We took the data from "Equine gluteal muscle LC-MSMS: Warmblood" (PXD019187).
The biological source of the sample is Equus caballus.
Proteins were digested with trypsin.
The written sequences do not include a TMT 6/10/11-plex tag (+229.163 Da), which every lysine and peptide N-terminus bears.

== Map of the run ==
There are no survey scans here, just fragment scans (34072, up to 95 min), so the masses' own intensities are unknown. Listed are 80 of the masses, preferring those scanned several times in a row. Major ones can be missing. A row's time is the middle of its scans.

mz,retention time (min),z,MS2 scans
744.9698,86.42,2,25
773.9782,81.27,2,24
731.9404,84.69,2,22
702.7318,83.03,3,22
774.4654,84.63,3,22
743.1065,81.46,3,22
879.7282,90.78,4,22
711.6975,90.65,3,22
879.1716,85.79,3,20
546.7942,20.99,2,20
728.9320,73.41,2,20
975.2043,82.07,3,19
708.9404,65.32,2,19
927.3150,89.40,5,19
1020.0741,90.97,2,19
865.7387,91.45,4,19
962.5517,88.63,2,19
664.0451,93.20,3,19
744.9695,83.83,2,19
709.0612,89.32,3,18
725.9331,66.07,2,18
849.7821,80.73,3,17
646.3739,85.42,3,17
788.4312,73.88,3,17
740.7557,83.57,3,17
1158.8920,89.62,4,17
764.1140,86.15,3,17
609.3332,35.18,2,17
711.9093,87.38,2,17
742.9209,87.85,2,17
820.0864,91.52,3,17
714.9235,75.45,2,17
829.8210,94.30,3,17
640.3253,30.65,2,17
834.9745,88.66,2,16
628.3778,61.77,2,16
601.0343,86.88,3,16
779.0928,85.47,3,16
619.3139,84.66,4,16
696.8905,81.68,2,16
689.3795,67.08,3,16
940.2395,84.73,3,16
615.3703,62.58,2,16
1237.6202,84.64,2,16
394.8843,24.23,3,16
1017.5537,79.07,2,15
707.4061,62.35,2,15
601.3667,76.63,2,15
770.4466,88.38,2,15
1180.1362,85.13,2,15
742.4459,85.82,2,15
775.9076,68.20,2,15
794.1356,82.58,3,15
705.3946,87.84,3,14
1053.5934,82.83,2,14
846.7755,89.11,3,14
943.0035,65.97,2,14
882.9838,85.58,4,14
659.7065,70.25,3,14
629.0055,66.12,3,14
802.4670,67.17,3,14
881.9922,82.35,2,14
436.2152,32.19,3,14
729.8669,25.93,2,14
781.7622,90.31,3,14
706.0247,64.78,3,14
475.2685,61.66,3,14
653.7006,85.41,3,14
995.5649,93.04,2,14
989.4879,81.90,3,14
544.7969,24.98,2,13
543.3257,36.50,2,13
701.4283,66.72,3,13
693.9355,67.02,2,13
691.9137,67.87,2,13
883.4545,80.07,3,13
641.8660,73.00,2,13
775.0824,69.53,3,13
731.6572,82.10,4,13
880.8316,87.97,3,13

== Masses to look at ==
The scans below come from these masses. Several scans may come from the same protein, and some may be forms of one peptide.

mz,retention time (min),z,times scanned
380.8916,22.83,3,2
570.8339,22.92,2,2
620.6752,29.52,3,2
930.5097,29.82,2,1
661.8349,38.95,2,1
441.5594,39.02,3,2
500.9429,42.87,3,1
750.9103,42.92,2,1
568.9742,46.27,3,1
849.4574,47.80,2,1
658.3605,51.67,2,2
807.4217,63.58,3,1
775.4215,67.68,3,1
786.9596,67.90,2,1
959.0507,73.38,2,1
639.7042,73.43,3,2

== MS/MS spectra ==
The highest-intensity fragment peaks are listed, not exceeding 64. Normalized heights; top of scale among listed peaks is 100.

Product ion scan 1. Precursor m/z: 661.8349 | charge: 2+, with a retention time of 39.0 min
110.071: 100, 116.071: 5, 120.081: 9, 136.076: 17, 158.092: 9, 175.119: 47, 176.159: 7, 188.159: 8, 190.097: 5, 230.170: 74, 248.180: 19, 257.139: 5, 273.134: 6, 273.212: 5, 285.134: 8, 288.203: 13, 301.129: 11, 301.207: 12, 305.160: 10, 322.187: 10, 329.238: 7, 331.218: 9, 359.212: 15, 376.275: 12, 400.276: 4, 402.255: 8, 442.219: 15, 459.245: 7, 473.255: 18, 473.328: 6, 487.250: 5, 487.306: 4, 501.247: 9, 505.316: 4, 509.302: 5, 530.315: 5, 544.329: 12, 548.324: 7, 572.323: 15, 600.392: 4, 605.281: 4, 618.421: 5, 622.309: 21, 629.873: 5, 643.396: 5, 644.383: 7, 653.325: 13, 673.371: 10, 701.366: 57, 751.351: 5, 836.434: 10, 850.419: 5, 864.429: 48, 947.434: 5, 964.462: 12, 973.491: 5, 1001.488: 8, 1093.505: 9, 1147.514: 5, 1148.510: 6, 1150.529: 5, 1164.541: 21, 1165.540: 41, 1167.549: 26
Fragment annotation: 110.071 -> H immonium | 120.081 -> F immonium | 136.076 -> Y immonium | 158.092 -> y1-17 | 175.119 -> y1 | 230.170 -> cleaved tag | 257.139 -> internal HF-28 | 273.134 -> internal YH-28 | 285.134 -> internal HF | 301.129 -> internal YH | 305.160 -> y2-17 | 322.187 -> y2 | 331.218 -> a1 | 359.212 -> b1 | 442.219 -> y3-17 | 459.245 -> y3 | 473.255 -> b2 | 501.247 -> b6^2 | 544.329 -> a3 | 572.323 -> b3 | 605.281 -> y4-17 | 622.309 -> y4 | 653.325 -> p-17^2 | 673.371 -> a4 | 701.366 -> b4 | 751.351 -> y5 | 836.434 -> a5 | 850.419 -> y6 | 864.429 -> b5 | 947.434 -> y7-17 | 964.462 -> y7 | 973.491 -> a6 | 1001.488 -> b6
ID: ENVEYHFR
Est. probability: 0.99
Source protein: Titin (TTN, A0A9L0SSX3)

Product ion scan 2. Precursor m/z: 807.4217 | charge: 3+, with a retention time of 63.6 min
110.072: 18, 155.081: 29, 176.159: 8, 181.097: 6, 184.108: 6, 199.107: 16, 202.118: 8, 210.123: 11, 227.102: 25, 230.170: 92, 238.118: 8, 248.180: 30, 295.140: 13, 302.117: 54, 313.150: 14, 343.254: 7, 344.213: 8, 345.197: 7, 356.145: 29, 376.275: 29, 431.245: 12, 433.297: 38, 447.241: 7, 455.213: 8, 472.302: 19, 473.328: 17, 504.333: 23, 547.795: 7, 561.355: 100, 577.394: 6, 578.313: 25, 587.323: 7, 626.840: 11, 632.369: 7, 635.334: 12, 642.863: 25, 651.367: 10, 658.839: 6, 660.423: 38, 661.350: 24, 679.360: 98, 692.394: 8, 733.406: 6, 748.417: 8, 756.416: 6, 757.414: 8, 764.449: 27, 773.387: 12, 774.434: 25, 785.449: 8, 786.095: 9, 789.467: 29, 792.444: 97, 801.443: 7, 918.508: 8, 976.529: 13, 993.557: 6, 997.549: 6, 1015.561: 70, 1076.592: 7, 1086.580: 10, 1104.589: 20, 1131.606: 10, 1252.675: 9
Fragment annotation: 155.081 -> internal PG | 199.107 -> internal PE-28 | 227.102 -> internal PE | 230.170 -> cleaved tag | 295.140 -> internal PSQ-18 | 302.117 -> internal PGM[Oxidation] | 313.150 -> internal PSQ | 344.213 -> b1 | 356.145 -> internal PEE | 376.275 -> y1 | 431.245 -> b2 | 433.297 -> y2 | 455.213 -> internal PEEV | 504.333 -> y3 | 561.355 -> y4 | 578.313 -> b3 | 626.840 -> y11-64^2 | 651.367 -> a4 | 658.839 -> y11^2 | 660.423 -> y5 | 661.350 -> b4-18 | 679.360 -> b4 | 764.449 -> a5 | 774.434 -> b5-18 | 789.467 -> y6 | 792.444 -> b5 | 918.508 -> y7 | 976.529 -> b7 | 997.549 -> y8-18 | 1015.561 -> y8 | 1076.592 -> a8 | 1086.580 -> b8-18 | 1104.589 -> b8 | 1252.675 -> y11-64
ID: NSFTIPSQPGM[Oxidation]PEEVGAGK
Est. probability: 0.99
Source protein: Titin (TTN, A0A9L0SSX3)

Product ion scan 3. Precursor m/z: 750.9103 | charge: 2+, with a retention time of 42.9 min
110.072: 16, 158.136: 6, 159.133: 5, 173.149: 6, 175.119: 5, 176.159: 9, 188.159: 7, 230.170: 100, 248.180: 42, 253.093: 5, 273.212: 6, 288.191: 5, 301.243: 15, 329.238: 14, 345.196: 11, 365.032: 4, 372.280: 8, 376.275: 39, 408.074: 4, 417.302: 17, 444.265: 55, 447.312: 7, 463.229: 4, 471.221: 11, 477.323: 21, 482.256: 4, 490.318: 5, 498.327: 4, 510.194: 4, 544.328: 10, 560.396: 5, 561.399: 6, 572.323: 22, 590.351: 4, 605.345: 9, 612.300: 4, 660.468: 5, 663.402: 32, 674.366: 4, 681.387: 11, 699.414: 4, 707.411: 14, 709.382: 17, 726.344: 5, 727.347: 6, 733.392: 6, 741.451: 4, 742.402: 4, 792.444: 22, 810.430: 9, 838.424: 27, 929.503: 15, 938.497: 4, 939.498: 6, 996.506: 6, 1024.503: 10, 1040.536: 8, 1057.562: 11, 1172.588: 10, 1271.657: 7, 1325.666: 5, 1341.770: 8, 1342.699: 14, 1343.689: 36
Fragment annotation: 110.072 -> H immonium | 230.170 -> cleaved tag | 301.243 -> a1 | 329.238 -> b1 | 376.275 -> y1 | 444.265 -> b2 | 477.323 -> y2 | 510.194 -> internal DQHE | 544.328 -> a3 | 572.323 -> b3 | 663.402 -> y3 | 681.387 -> a4 | 709.382 -> b4 | 742.402 -> p-17^2 | 792.444 -> y4 | 810.430 -> a5 | 838.424 -> b5 | 929.503 -> y5 | 996.506 -> a6 | 1024.503 -> b6 | 1040.536 -> y6-17 | 1057.562 -> y6 | 1172.588 -> y7
ID: VDQHEWTK
Est. probability: 0.99
Source protein: Titin (TTN, A0A9L0SSX3)

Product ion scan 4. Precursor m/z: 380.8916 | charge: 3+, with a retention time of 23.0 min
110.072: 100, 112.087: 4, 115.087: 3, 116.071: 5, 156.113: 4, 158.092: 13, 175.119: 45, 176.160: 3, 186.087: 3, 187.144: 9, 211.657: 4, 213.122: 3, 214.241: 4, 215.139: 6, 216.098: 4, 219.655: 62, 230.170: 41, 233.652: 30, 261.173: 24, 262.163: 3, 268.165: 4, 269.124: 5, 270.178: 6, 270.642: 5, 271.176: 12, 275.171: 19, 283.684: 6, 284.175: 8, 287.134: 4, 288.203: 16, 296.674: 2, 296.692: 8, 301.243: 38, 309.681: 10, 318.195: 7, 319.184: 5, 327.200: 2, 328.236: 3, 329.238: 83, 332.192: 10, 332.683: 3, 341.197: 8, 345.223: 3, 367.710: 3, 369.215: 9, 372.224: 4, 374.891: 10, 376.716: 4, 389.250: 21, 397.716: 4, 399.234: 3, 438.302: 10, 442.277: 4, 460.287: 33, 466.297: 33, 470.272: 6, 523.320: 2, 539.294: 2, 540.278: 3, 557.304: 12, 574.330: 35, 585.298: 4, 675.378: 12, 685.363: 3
Fragment annotation: 110.072 -> H immonium | 112.087 -> R-17 immonium | 158.092 -> y1-17 | 175.119 -> y1 | 186.087 -> internal NA | 187.144 -> internal TI-28 | 215.139 -> internal TI | 216.098 -> internal TN | 230.170 -> cleaved tag | 233.652 -> b2^2 | 269.124 -> internal TNA-18 | 271.176 -> y2-17 | 275.171 -> b3-18^2 | 284.175 -> b3^2 | 287.134 -> internal TNA | 288.203 -> y2 | 301.243 -> a1 | 329.238 -> b1 | 332.192 -> b4-18^2 | 332.683 -> b4-17^2 | 341.197 -> b4^2 | 367.710 -> b5-18^2 | 372.224 -> y3-17 | 374.891 -> p-18^3 | 376.716 -> b5^2 | 389.250 -> y3 | 397.716 -> y7-18^2 | 438.302 -> a2 | 442.277 -> y4-18 | 460.287 -> y4 | 466.297 -> b2 | 557.304 -> y5-17 | 574.330 -> y5 | 675.378 -> y6
ID: VHTNATIR
Est. probability: 0.99
Source protein: Titin (TTN, A0A9L0SSX3)

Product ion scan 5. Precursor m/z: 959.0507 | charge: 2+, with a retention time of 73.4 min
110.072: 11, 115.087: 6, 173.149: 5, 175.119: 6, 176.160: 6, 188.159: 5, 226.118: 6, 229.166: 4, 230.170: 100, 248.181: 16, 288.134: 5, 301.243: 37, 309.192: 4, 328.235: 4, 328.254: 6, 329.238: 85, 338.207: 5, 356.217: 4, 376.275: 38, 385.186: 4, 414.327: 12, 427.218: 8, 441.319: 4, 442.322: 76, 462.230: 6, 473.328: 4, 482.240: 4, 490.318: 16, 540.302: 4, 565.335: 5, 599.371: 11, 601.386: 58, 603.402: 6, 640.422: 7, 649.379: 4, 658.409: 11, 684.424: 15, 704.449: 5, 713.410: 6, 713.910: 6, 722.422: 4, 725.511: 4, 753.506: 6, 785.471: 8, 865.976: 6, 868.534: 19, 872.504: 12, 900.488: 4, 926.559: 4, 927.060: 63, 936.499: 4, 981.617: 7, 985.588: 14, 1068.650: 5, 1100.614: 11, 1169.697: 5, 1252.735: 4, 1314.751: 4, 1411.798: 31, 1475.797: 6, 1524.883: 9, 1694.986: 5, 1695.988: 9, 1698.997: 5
Fragment annotation: 226.118 -> internal PQ | 230.170 -> cleaved tag | 301.243 -> a1 | 329.238 -> b1 | 376.275 -> y1 | 414.327 -> a2 | 427.218 -> internal PTID | 442.322 -> b2 | 540.302 -> internal PTIDL | 601.386 -> y3 | 640.422 -> b4 | 684.424 -> y4-64 | 725.511 -> a5 | 753.506 -> b5 | 785.471 -> y5-64 | 868.534 -> b6 | 872.504 -> y6-64 | 927.060 -> p-64^2 | 936.499 -> y6 | 981.617 -> b7 | 985.588 -> y7-64 | 1068.650 -> b8 | 1100.614 -> y8-64 | 1169.697 -> b9 | 1252.735 -> b10-64 | 1314.751 -> y10-64 | 1411.798 -> y11-64 | 1475.797 -> y11 | 1524.883 -> y12-64
ID: VLPTIDLSTM[Oxidation]PQK
Est. probability: 0.99
Source protein: Titin (TTN, A0A9L0SSX3)

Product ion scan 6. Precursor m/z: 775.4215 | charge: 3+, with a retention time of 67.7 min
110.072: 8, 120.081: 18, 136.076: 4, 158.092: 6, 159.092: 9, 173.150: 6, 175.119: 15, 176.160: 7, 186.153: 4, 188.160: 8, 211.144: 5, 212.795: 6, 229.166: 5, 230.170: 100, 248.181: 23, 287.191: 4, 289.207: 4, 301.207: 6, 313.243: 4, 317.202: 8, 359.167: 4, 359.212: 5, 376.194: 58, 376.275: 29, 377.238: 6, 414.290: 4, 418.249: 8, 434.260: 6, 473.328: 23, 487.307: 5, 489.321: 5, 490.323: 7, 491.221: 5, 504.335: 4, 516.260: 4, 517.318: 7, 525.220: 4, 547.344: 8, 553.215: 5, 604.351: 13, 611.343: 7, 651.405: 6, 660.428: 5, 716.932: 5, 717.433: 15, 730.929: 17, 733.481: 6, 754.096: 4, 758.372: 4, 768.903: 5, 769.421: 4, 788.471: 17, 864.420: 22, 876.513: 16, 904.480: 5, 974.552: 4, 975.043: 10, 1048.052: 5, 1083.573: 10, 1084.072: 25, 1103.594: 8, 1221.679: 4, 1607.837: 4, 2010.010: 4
Fragment annotation: 136.076 -> Y immonium | 158.092 -> y1-17 | 159.092 -> W immonium | 175.119 -> y1 | 211.144 -> internal PL | 230.170 -> cleaved tag | 289.207 -> a1 | 317.202 -> b1 | 359.167 -> y4-17 | 376.194 -> y4 | 418.249 -> b2 | 487.307 -> internal EK | 489.321 -> a3 | 491.221 -> y5 | 517.318 -> b3 | 604.351 -> b4 | 611.343 -> y9^2 | 717.433 -> b5 | 730.929 -> b9^2 | 768.903 -> y11^2 | 769.421 -> p-18^3 | 788.471 -> b6 | 864.420 -> y8 | 904.480 -> y14^2 | 974.552 -> b7 | 975.043 -> b13^2 | 1103.594 -> b8 | 1221.679 -> y9 | 1607.837 -> y12
ID: STVSLAWEKPLYDGGSR
Est. probability: 0.99
Source protein: Titin (TTN, A0A9L0SSX3)

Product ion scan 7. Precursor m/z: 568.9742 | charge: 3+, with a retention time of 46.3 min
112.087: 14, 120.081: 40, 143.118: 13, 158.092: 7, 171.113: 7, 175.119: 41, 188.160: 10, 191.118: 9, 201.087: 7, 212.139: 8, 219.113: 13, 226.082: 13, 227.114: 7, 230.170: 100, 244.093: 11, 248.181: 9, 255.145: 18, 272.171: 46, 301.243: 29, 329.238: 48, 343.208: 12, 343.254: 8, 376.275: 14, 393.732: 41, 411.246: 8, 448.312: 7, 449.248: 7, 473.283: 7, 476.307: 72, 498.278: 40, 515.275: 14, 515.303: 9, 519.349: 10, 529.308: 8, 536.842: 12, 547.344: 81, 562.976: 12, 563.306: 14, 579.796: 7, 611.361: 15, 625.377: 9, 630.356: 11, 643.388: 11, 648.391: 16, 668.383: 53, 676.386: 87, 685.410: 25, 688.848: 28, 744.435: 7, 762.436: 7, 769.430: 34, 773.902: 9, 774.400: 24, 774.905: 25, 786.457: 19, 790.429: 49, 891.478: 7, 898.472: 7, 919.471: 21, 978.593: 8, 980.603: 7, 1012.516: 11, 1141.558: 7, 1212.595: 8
Fragment annotation: 112.087 -> R-17 immonium | 120.081 -> F immonium | 143.118 -> internal GL-28 | 158.092 -> y1-17 | 171.113 -> internal GL | 175.119 -> y1 | 191.118 -> internal FA-28 | 201.087 -> internal AE | 219.113 -> internal FA | 226.082 -> internal EN-18 | 230.170 -> cleaved tag | 244.093 -> internal EN | 255.145 -> y2-17 | 272.171 -> y2 | 301.243 -> a1 | 329.238 -> b1 | 343.208 -> y6^2 | 393.732 -> y7^2 | 411.246 -> y3-17 | 448.312 -> a2 | 449.248 -> y8-18^2 | 476.307 -> b2 | 498.278 -> y4-17 | 515.275 -> y9^2 | 515.303 -> y4 | 519.349 -> a3 | 547.344 -> b3 | 562.976 -> p-18^3 | 563.306 -> p-17^3 | 579.796 -> y10^2 | 611.361 -> y5-17 | 648.391 -> a4 | 668.383 -> y6-17 | 676.386 -> b4 | 685.410 -> y6 | 688.848 -> y12^2 | 762.436 -> a5 | 769.430 -> y7-17 | 786.457 -> y7 | 790.429 -> b5 | 891.478 -> a6 | 898.472 -> y8-17 | 919.471 -> b6 | 1012.516 -> y9-17 | 1141.558 -> y10-17 | 1212.595 -> y11-17
ID: VFAENETGLSRPR
Est. probability: 0.99
Source protein: Titin (TTN, A0A9L0SSX3)

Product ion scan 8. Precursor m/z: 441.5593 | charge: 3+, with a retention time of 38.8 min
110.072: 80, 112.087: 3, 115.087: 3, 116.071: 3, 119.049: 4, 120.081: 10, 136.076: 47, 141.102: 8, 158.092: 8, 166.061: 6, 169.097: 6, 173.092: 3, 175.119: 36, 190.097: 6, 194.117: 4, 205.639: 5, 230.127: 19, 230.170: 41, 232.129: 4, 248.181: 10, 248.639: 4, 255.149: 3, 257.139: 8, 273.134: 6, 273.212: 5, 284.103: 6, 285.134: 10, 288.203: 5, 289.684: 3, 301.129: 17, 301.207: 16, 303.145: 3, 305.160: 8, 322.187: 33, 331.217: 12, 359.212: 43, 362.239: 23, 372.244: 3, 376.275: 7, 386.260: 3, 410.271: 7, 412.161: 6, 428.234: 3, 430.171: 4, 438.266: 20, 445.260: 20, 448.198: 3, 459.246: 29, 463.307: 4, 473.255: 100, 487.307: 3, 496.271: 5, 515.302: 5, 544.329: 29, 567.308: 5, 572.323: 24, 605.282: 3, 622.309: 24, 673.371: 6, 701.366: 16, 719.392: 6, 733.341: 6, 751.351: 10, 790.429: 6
The same neutral mass as scan 1, at another charge and at about the same time. The peaks in common include scan 1's b2, b3, b4, y1, y2, y3, y4 and y5.
Fragment annotation: 110.072 -> H immonium | 112.087 -> R-17 immonium | 120.081 -> F immonium | 136.076 -> Y immonium | 158.092 -> y1-17 | 175.119 -> y1 | 230.127 -> y3^2 | 230.170 -> cleaved tag | 257.139 -> internal HF-28 | 273.134 -> internal YH-28 | 285.134 -> internal HF | 301.129 -> internal YH | 303.145 -> y4-17^2 | 305.160 -> y2-17 | 322.187 -> y2 | 331.217 -> a1 | 359.212 -> b1 | 412.161 -> internal EYH-18 | 430.171 -> internal EYH | 445.260 -> a2 | 448.198 -> internal YHF | 459.246 -> y3 | 473.255 -> b2 | 544.329 -> a3 | 572.323 -> b3 | 605.282 -> y4-17 | 622.309 -> y4 | 673.371 -> a4 | 701.366 -> b4 | 733.341 -> y5-18 | 751.351 -> y5
ID: ENVEYHFR
Est. probability: 0.99
Source protein: Titin (TTN, A0A9L0SSX3)

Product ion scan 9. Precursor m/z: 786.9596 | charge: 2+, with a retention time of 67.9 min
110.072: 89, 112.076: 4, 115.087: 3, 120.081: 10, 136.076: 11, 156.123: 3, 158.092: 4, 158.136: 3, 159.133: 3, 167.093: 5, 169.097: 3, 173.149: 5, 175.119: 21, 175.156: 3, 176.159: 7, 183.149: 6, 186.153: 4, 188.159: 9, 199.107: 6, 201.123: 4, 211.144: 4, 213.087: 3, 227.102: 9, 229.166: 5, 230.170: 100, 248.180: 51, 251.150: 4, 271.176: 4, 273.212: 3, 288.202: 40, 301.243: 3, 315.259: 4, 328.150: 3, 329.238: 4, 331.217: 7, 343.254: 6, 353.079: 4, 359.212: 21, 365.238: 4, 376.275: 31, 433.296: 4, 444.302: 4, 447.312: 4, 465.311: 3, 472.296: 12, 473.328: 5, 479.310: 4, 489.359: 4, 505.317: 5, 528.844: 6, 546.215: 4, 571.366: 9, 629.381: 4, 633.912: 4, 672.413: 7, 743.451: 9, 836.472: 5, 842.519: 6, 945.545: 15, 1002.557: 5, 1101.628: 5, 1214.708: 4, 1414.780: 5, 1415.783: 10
Fragment annotation: 158.092 -> y1-17 | 175.119 -> y1 | 230.170 -> cleaved tag | 271.176 -> y2-17 | 288.202 -> y2 | 331.217 -> a1 | 359.212 -> b1 | 444.302 -> a2 | 472.296 -> b2 | 571.366 -> b3 | 672.413 -> b4 | 743.451 -> b5 | 842.519 -> b6 | 1002.557 -> y9 | 1101.628 -> y10 | 1214.708 -> y11
ID: EIVTAVTVQDLR
Est. probability: 0.99
Source protein: Titin (TTN, A0A9L0SSX3)

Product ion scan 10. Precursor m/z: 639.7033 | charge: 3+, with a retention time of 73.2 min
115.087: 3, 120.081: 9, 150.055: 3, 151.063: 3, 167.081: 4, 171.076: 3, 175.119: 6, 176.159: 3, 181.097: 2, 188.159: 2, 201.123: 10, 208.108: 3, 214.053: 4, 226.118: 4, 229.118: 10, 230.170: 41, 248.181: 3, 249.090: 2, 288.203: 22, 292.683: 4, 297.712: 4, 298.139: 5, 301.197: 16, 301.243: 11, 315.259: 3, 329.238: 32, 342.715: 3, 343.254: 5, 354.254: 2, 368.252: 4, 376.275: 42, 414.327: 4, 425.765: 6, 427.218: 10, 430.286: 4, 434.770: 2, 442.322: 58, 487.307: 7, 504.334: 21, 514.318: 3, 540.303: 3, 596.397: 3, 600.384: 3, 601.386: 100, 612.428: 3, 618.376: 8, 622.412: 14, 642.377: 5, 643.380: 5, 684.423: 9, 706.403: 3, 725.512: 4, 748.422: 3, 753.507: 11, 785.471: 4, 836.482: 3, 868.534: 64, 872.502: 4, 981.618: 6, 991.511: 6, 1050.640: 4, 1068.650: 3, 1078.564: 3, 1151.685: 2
The same neutral mass as scan 5, in a different charge state and at about the same time. The peaks in common include that scan's b1, b2, b5, b6, b7, b8, y1 and y3.
Fragment annotation: 201.123 -> internal LS | 226.118 -> internal PQ | 229.118 -> internal ID | 230.170 -> cleaved tag | 249.090 -> internal TM[Oxidation] | 292.683 -> y3-17^2 | 301.197 -> y3^2 | 301.243 -> a1 | 329.238 -> b1 | 376.275 -> y1 | 414.327 -> a2 | 427.218 -> internal PTID | 442.322 -> b2 | 487.307 -> y2-17 | 504.334 -> y2 | 540.303 -> internal PTIDL | 601.386 -> y3 | 618.376 -> p-64^3 | 622.412 -> b4-18 | 684.423 -> y4-64 | 725.512 -> a5 | 748.422 -> y4 | 753.507 -> b5 | 785.471 -> y5-64 | 868.534 -> b6 | 872.502 -> y6-64 | 981.618 -> b7 | 1050.640 -> b8-18 | 1068.650 -> b8 | 1151.685 -> b9-18
ID: VLPTIDLSTM[Oxidation]PQK
Est. probability: 0.99
Source protein: Titin (TTN, A0A9L0SSX3)

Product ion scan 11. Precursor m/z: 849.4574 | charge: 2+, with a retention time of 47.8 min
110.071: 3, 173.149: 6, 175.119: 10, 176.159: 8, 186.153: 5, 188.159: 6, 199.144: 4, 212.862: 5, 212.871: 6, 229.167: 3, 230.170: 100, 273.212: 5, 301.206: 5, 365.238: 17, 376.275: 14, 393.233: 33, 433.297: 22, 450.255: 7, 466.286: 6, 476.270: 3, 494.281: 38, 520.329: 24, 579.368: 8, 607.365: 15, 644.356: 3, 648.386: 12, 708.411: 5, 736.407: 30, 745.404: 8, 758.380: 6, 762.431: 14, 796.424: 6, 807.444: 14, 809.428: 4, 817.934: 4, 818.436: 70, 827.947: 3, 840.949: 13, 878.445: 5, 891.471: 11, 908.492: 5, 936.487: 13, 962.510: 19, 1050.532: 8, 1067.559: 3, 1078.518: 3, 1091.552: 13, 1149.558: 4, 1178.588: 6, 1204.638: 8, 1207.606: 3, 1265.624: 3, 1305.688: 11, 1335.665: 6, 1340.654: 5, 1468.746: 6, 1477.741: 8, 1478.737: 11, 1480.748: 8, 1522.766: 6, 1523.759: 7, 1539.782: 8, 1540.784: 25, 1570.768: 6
Fragment annotation: 230.170 -> cleaved tag | 365.238 -> a1 | 376.275 -> y1 | 393.233 -> b1 | 433.297 -> y2 | 466.286 -> a2 | 476.270 -> b2-18 | 494.281 -> b2 | 520.329 -> y3 | 579.368 -> a3 | 607.365 -> b3 | 648.386 -> y4 | 708.411 -> a4 | 736.407 -> b4 | 745.404 -> y5-17 | 762.431 -> y5 | 807.444 -> b5 | 840.949 -> p-17^2 | 891.471 -> y6 | 908.492 -> a6 | 936.487 -> b6 | 962.510 -> y7 | 1050.532 -> b7 | 1091.552 -> y8 | 1178.588 -> b8 | 1204.638 -> y9 | 1265.624 -> b9 | 1305.688 -> y10
ID: YTIEAENQSGK
Est. probability: 0.99
Source protein: Titin (TTN, A0A9L0SSX3)

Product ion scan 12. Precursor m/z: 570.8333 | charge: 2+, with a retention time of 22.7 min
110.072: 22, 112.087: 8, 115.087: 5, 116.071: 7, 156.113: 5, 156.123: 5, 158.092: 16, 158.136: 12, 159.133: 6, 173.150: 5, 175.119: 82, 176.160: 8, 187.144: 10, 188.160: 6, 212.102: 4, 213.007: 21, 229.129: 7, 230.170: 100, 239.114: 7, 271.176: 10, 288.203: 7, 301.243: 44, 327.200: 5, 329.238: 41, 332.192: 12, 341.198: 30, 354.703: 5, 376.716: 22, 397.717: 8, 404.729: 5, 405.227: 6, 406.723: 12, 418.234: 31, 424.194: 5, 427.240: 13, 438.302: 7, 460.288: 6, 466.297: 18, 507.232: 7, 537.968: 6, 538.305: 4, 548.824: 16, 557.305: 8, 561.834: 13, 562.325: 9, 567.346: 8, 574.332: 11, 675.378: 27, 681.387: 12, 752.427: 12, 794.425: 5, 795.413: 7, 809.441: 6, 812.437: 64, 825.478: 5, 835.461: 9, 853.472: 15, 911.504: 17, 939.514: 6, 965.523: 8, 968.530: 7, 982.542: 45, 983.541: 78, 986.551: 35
The same neutral mass as scan 4, at another charge and at about the same time. Shared peaks include that scan's b2, b4^2, b5^2, y1, y2, y4, y5 and y6.
Fragment annotation: 110.072 -> H immonium | 112.087 -> R-17 immonium | 158.092 -> y1-17 | 175.119 -> y1 | 230.170 -> cleaved tag | 239.114 -> internal HT | 271.176 -> y2-17 | 288.203 -> y2 | 301.243 -> a1 | 329.238 -> b1 | 332.192 -> b4-18^2 | 341.198 -> b4^2 | 376.716 -> b5^2 | 397.717 -> y7-18^2 | 406.723 -> y7^2 | 418.234 -> b6-18^2 | 424.194 -> internal HTNA | 427.240 -> b6^2 | 438.302 -> a2 | 460.288 -> y4 | 466.297 -> b2 | 557.305 -> y5-17 | 561.834 -> p-18^2 | 562.325 -> p-17^2 | 567.346 -> b3 | 574.332 -> y5 | 675.378 -> y6 | 681.387 -> b4 | 752.427 -> b5 | 794.425 -> y7-18 | 795.413 -> y7-17 | 812.437 -> y7 | 825.478 -> a6 | 835.461 -> b6-18 | 853.472 -> b6
ID: VHTNATIR
Est. probability: 0.99
Source protein: Titin (TTN, A0A9L0SSX3)

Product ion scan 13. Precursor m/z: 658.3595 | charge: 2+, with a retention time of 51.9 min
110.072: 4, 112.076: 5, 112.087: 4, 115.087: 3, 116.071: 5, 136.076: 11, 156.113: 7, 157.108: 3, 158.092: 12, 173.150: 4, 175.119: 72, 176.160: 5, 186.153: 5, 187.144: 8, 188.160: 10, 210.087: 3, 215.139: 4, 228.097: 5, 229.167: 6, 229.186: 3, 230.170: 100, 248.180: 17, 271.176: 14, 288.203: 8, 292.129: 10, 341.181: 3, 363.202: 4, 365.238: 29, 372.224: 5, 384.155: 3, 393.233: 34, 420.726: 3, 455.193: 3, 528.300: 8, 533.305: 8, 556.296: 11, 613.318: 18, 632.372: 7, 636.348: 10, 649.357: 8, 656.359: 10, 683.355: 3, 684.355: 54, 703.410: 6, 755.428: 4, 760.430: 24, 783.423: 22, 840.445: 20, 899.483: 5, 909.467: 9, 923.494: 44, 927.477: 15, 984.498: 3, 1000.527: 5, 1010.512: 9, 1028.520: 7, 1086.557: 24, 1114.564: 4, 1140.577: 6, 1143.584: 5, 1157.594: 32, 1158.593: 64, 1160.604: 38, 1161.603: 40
Fragment annotation: 112.087 -> R-17 immonium | 136.076 -> Y immonium | 157.108 -> y1-18 | 158.092 -> y1-17 | 175.119 -> y1 | 187.144 -> internal TL-28 | 215.139 -> internal TL | 230.170 -> cleaved tag | 271.176 -> y2-17 | 288.203 -> y2 | 292.129 -> internal YGA | 365.238 -> a1 | 372.224 -> y3-17 | 393.233 -> b1 | 528.300 -> a2 | 533.305 -> y5 | 556.296 -> b2 | 613.318 -> b3 | 632.372 -> y6 | 649.357 -> p-18^2 | 656.359 -> a4 | 684.355 -> b4 | 703.410 -> y7 | 755.428 -> a5 | 760.430 -> y8 | 783.423 -> b5 | 840.445 -> b6 | 899.483 -> a7 | 909.467 -> b7-18 | 923.494 -> y9 | 927.477 -> b7 | 1000.527 -> a8 | 1010.512 -> b8-18 | 1028.520 -> b8
ID: YYGAVGSTLR
Est. probability: 0.99
Source protein: Titin (TTN, A0A9L0SSX3)

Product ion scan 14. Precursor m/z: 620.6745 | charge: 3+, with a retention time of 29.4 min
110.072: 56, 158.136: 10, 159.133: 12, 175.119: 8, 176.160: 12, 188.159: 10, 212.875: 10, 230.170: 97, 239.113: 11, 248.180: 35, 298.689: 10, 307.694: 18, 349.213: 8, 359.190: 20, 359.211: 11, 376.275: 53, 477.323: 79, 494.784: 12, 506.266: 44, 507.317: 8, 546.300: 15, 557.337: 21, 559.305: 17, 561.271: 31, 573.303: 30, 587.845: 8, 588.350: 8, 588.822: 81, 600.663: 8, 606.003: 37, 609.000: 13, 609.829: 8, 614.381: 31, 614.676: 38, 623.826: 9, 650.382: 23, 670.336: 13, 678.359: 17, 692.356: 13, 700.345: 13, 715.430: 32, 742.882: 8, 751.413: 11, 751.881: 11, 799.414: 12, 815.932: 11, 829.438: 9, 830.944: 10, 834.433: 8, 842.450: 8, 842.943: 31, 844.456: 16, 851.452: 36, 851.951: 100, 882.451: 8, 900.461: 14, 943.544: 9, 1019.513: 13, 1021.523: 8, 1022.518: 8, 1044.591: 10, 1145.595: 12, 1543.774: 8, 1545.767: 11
Fragment annotation: 110.072 -> H immonium | 230.170 -> cleaved tag | 239.113 -> internal TH | 298.689 -> y3-18^2 | 307.694 -> y3^2 | 349.213 -> y4-18^2 | 359.190 -> b4^2 | 359.211 -> b1 | 376.275 -> y1 | 477.323 -> y2 | 561.271 -> b3 | 573.303 -> b8^2 | 614.381 -> y3 | 614.676 -> p-18^3 | 623.826 -> b9^2 | 650.382 -> y9^2 | 692.356 -> b10^2 | 700.345 -> b4-17 | 715.430 -> y4 | 742.882 -> b11^2 | 751.413 -> y11^2 | 799.414 -> b5-17 | 900.461 -> b6-17 | 943.544 -> y6 | 1044.591 -> y7 | 1145.595 -> b8
ID: ESDRVTVETHTK
Est. probability: 0.99
Source protein: Titin (TTN, A0A9L0SSX3)

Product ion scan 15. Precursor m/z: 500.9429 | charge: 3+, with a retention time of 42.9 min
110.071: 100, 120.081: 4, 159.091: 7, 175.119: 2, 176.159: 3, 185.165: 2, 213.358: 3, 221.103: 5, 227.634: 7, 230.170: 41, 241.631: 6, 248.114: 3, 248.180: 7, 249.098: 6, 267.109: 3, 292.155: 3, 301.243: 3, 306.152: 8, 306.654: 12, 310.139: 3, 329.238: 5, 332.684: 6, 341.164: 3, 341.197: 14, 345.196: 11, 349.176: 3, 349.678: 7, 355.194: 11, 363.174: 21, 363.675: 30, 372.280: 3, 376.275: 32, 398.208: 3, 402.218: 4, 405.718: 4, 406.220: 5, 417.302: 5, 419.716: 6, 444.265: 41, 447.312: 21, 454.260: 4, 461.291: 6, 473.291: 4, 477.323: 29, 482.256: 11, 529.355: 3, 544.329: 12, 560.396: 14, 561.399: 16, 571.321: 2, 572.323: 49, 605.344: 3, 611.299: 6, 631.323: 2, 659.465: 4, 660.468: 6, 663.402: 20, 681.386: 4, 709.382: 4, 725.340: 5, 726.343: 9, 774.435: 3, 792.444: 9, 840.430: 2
The same neutral mass as scan 3, at another charge and at about the same time. The peaks in common include scan 3's b1, b2, b3, b4, y1, y2, y3 and y4.
Fragment annotation: 110.071 -> H immonium | 159.091 -> W immonium | 230.170 -> cleaved tag | 249.098 -> internal HE-18 | 267.109 -> internal HE | 301.243 -> a1 | 329.238 -> b1 | 355.194 -> b4^2 | 376.275 -> y1 | 419.716 -> b5^2 | 444.265 -> b2 | 477.323 -> y2 | 544.329 -> a3 | 572.323 -> b3 | 663.402 -> y3 | 681.386 -> a4 | 709.382 -> b4 | 774.435 -> y4-18 | 792.444 -> y4
ID: VDQHEWTK
Est. probability: 0.99
Source protein: Titin (TTN, A0A9L0SSX3)
Looks chimeric with: DHENIVIAK, charge 3, m/z 499.63; its peaks: 447.312 -> y2 | 482.256 -> b2 | 560.396 -> y3 | 611.299 -> b3 | 659.465 -> y4 | 725.340 -> b4

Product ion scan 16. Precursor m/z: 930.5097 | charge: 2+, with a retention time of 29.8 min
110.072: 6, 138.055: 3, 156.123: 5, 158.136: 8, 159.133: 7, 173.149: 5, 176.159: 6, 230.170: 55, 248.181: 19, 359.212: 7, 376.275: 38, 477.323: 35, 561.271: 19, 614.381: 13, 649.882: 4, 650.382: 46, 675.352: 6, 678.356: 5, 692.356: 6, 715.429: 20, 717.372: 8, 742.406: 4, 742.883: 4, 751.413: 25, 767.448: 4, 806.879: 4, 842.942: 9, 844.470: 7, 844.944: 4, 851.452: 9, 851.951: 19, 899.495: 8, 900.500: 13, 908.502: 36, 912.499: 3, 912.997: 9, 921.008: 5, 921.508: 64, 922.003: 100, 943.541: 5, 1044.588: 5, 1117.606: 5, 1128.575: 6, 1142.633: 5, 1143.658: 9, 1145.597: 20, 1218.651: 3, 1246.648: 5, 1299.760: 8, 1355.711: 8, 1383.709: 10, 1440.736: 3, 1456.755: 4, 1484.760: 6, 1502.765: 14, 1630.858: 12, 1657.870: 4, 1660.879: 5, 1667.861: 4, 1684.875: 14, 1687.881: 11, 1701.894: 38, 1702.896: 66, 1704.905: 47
The same neutral mass as scan 14, in a different charge state and at about the same time. Recurring here: that scan's y1, y2, y3, y4, y6, y7, y9^2 and y11^2.
Fragment annotation: 110.072 -> H immonium | 230.170 -> cleaved tag | 359.212 -> b1 | 376.275 -> y1 | 477.323 -> y2 | 561.271 -> b3 | 614.381 -> y3 | 650.382 -> y9^2 | 692.356 -> b10^2 | 715.429 -> y4 | 717.372 -> b4 | 742.406 -> y11-18^2 | 742.883 -> b11^2 | 751.413 -> y11^2 | 844.470 -> y5 | 921.508 -> p-18^2 | 922.003 -> p-17^2 | 943.541 -> y6 | 1044.588 -> y7 | 1117.606 -> a8 | 1128.575 -> b8-17 | 1143.658 -> y8 | 1145.597 -> b8 | 1218.651 -> a9 | 1246.648 -> b9 | 1299.760 -> y9 | 1355.711 -> a10 | 1383.709 -> b10 | 1456.755 -> a11 | 1484.760 -> b11
ID: ESDRVTVETHTK
Est. probability: 0.99
Source protein: Titin (TTN, A0A9L0SSX3)

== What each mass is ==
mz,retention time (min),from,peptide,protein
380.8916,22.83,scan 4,VHTNATIR,TTN
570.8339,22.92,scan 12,VHTNATIR,TTN
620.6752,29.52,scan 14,ESDRVTVETHTK,TTN
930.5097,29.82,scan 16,ESDRVTVETHTK,TTN
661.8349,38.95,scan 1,ENVEYHFR,TTN
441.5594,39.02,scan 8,ENVEYHFR,TTN
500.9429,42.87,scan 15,VDQHEWTK,TTN
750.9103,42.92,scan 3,VDQHEWTK,TTN
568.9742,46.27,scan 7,VFAENETGLSRPR,TTN
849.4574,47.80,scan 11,YTIEAENQSGK,TTN
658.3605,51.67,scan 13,YYGAVGSTLR,TTN
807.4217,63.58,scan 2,NSFTIPSQPGM[Oxidation]PEEVGAGK,TTN
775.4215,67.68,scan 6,STVSLAWEKPLYDGGSR,TTN
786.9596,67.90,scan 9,EIVTAVTVQDLR,TTN
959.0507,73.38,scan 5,VLPTIDLSTM[Oxidation]PQK,TTN
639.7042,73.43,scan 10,VLPTIDLSTM[Oxidation]PQK,TTN

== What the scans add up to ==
- Scans 1, 2, 3, 4, 5, 6, 7, 8, 9, 10, 11, 12, 13, 14, 15 and 16: 11 peptides of Titin (TTN, A0A9L0SSX3). These scans cover residues 29167-29185, 29323-29330, 29447-29457, 29581-29597, 29654-29678, 29713-29724, 30006-30013, 30226-30233, 30437-30449 and 30570-30579 of its 33401 residues.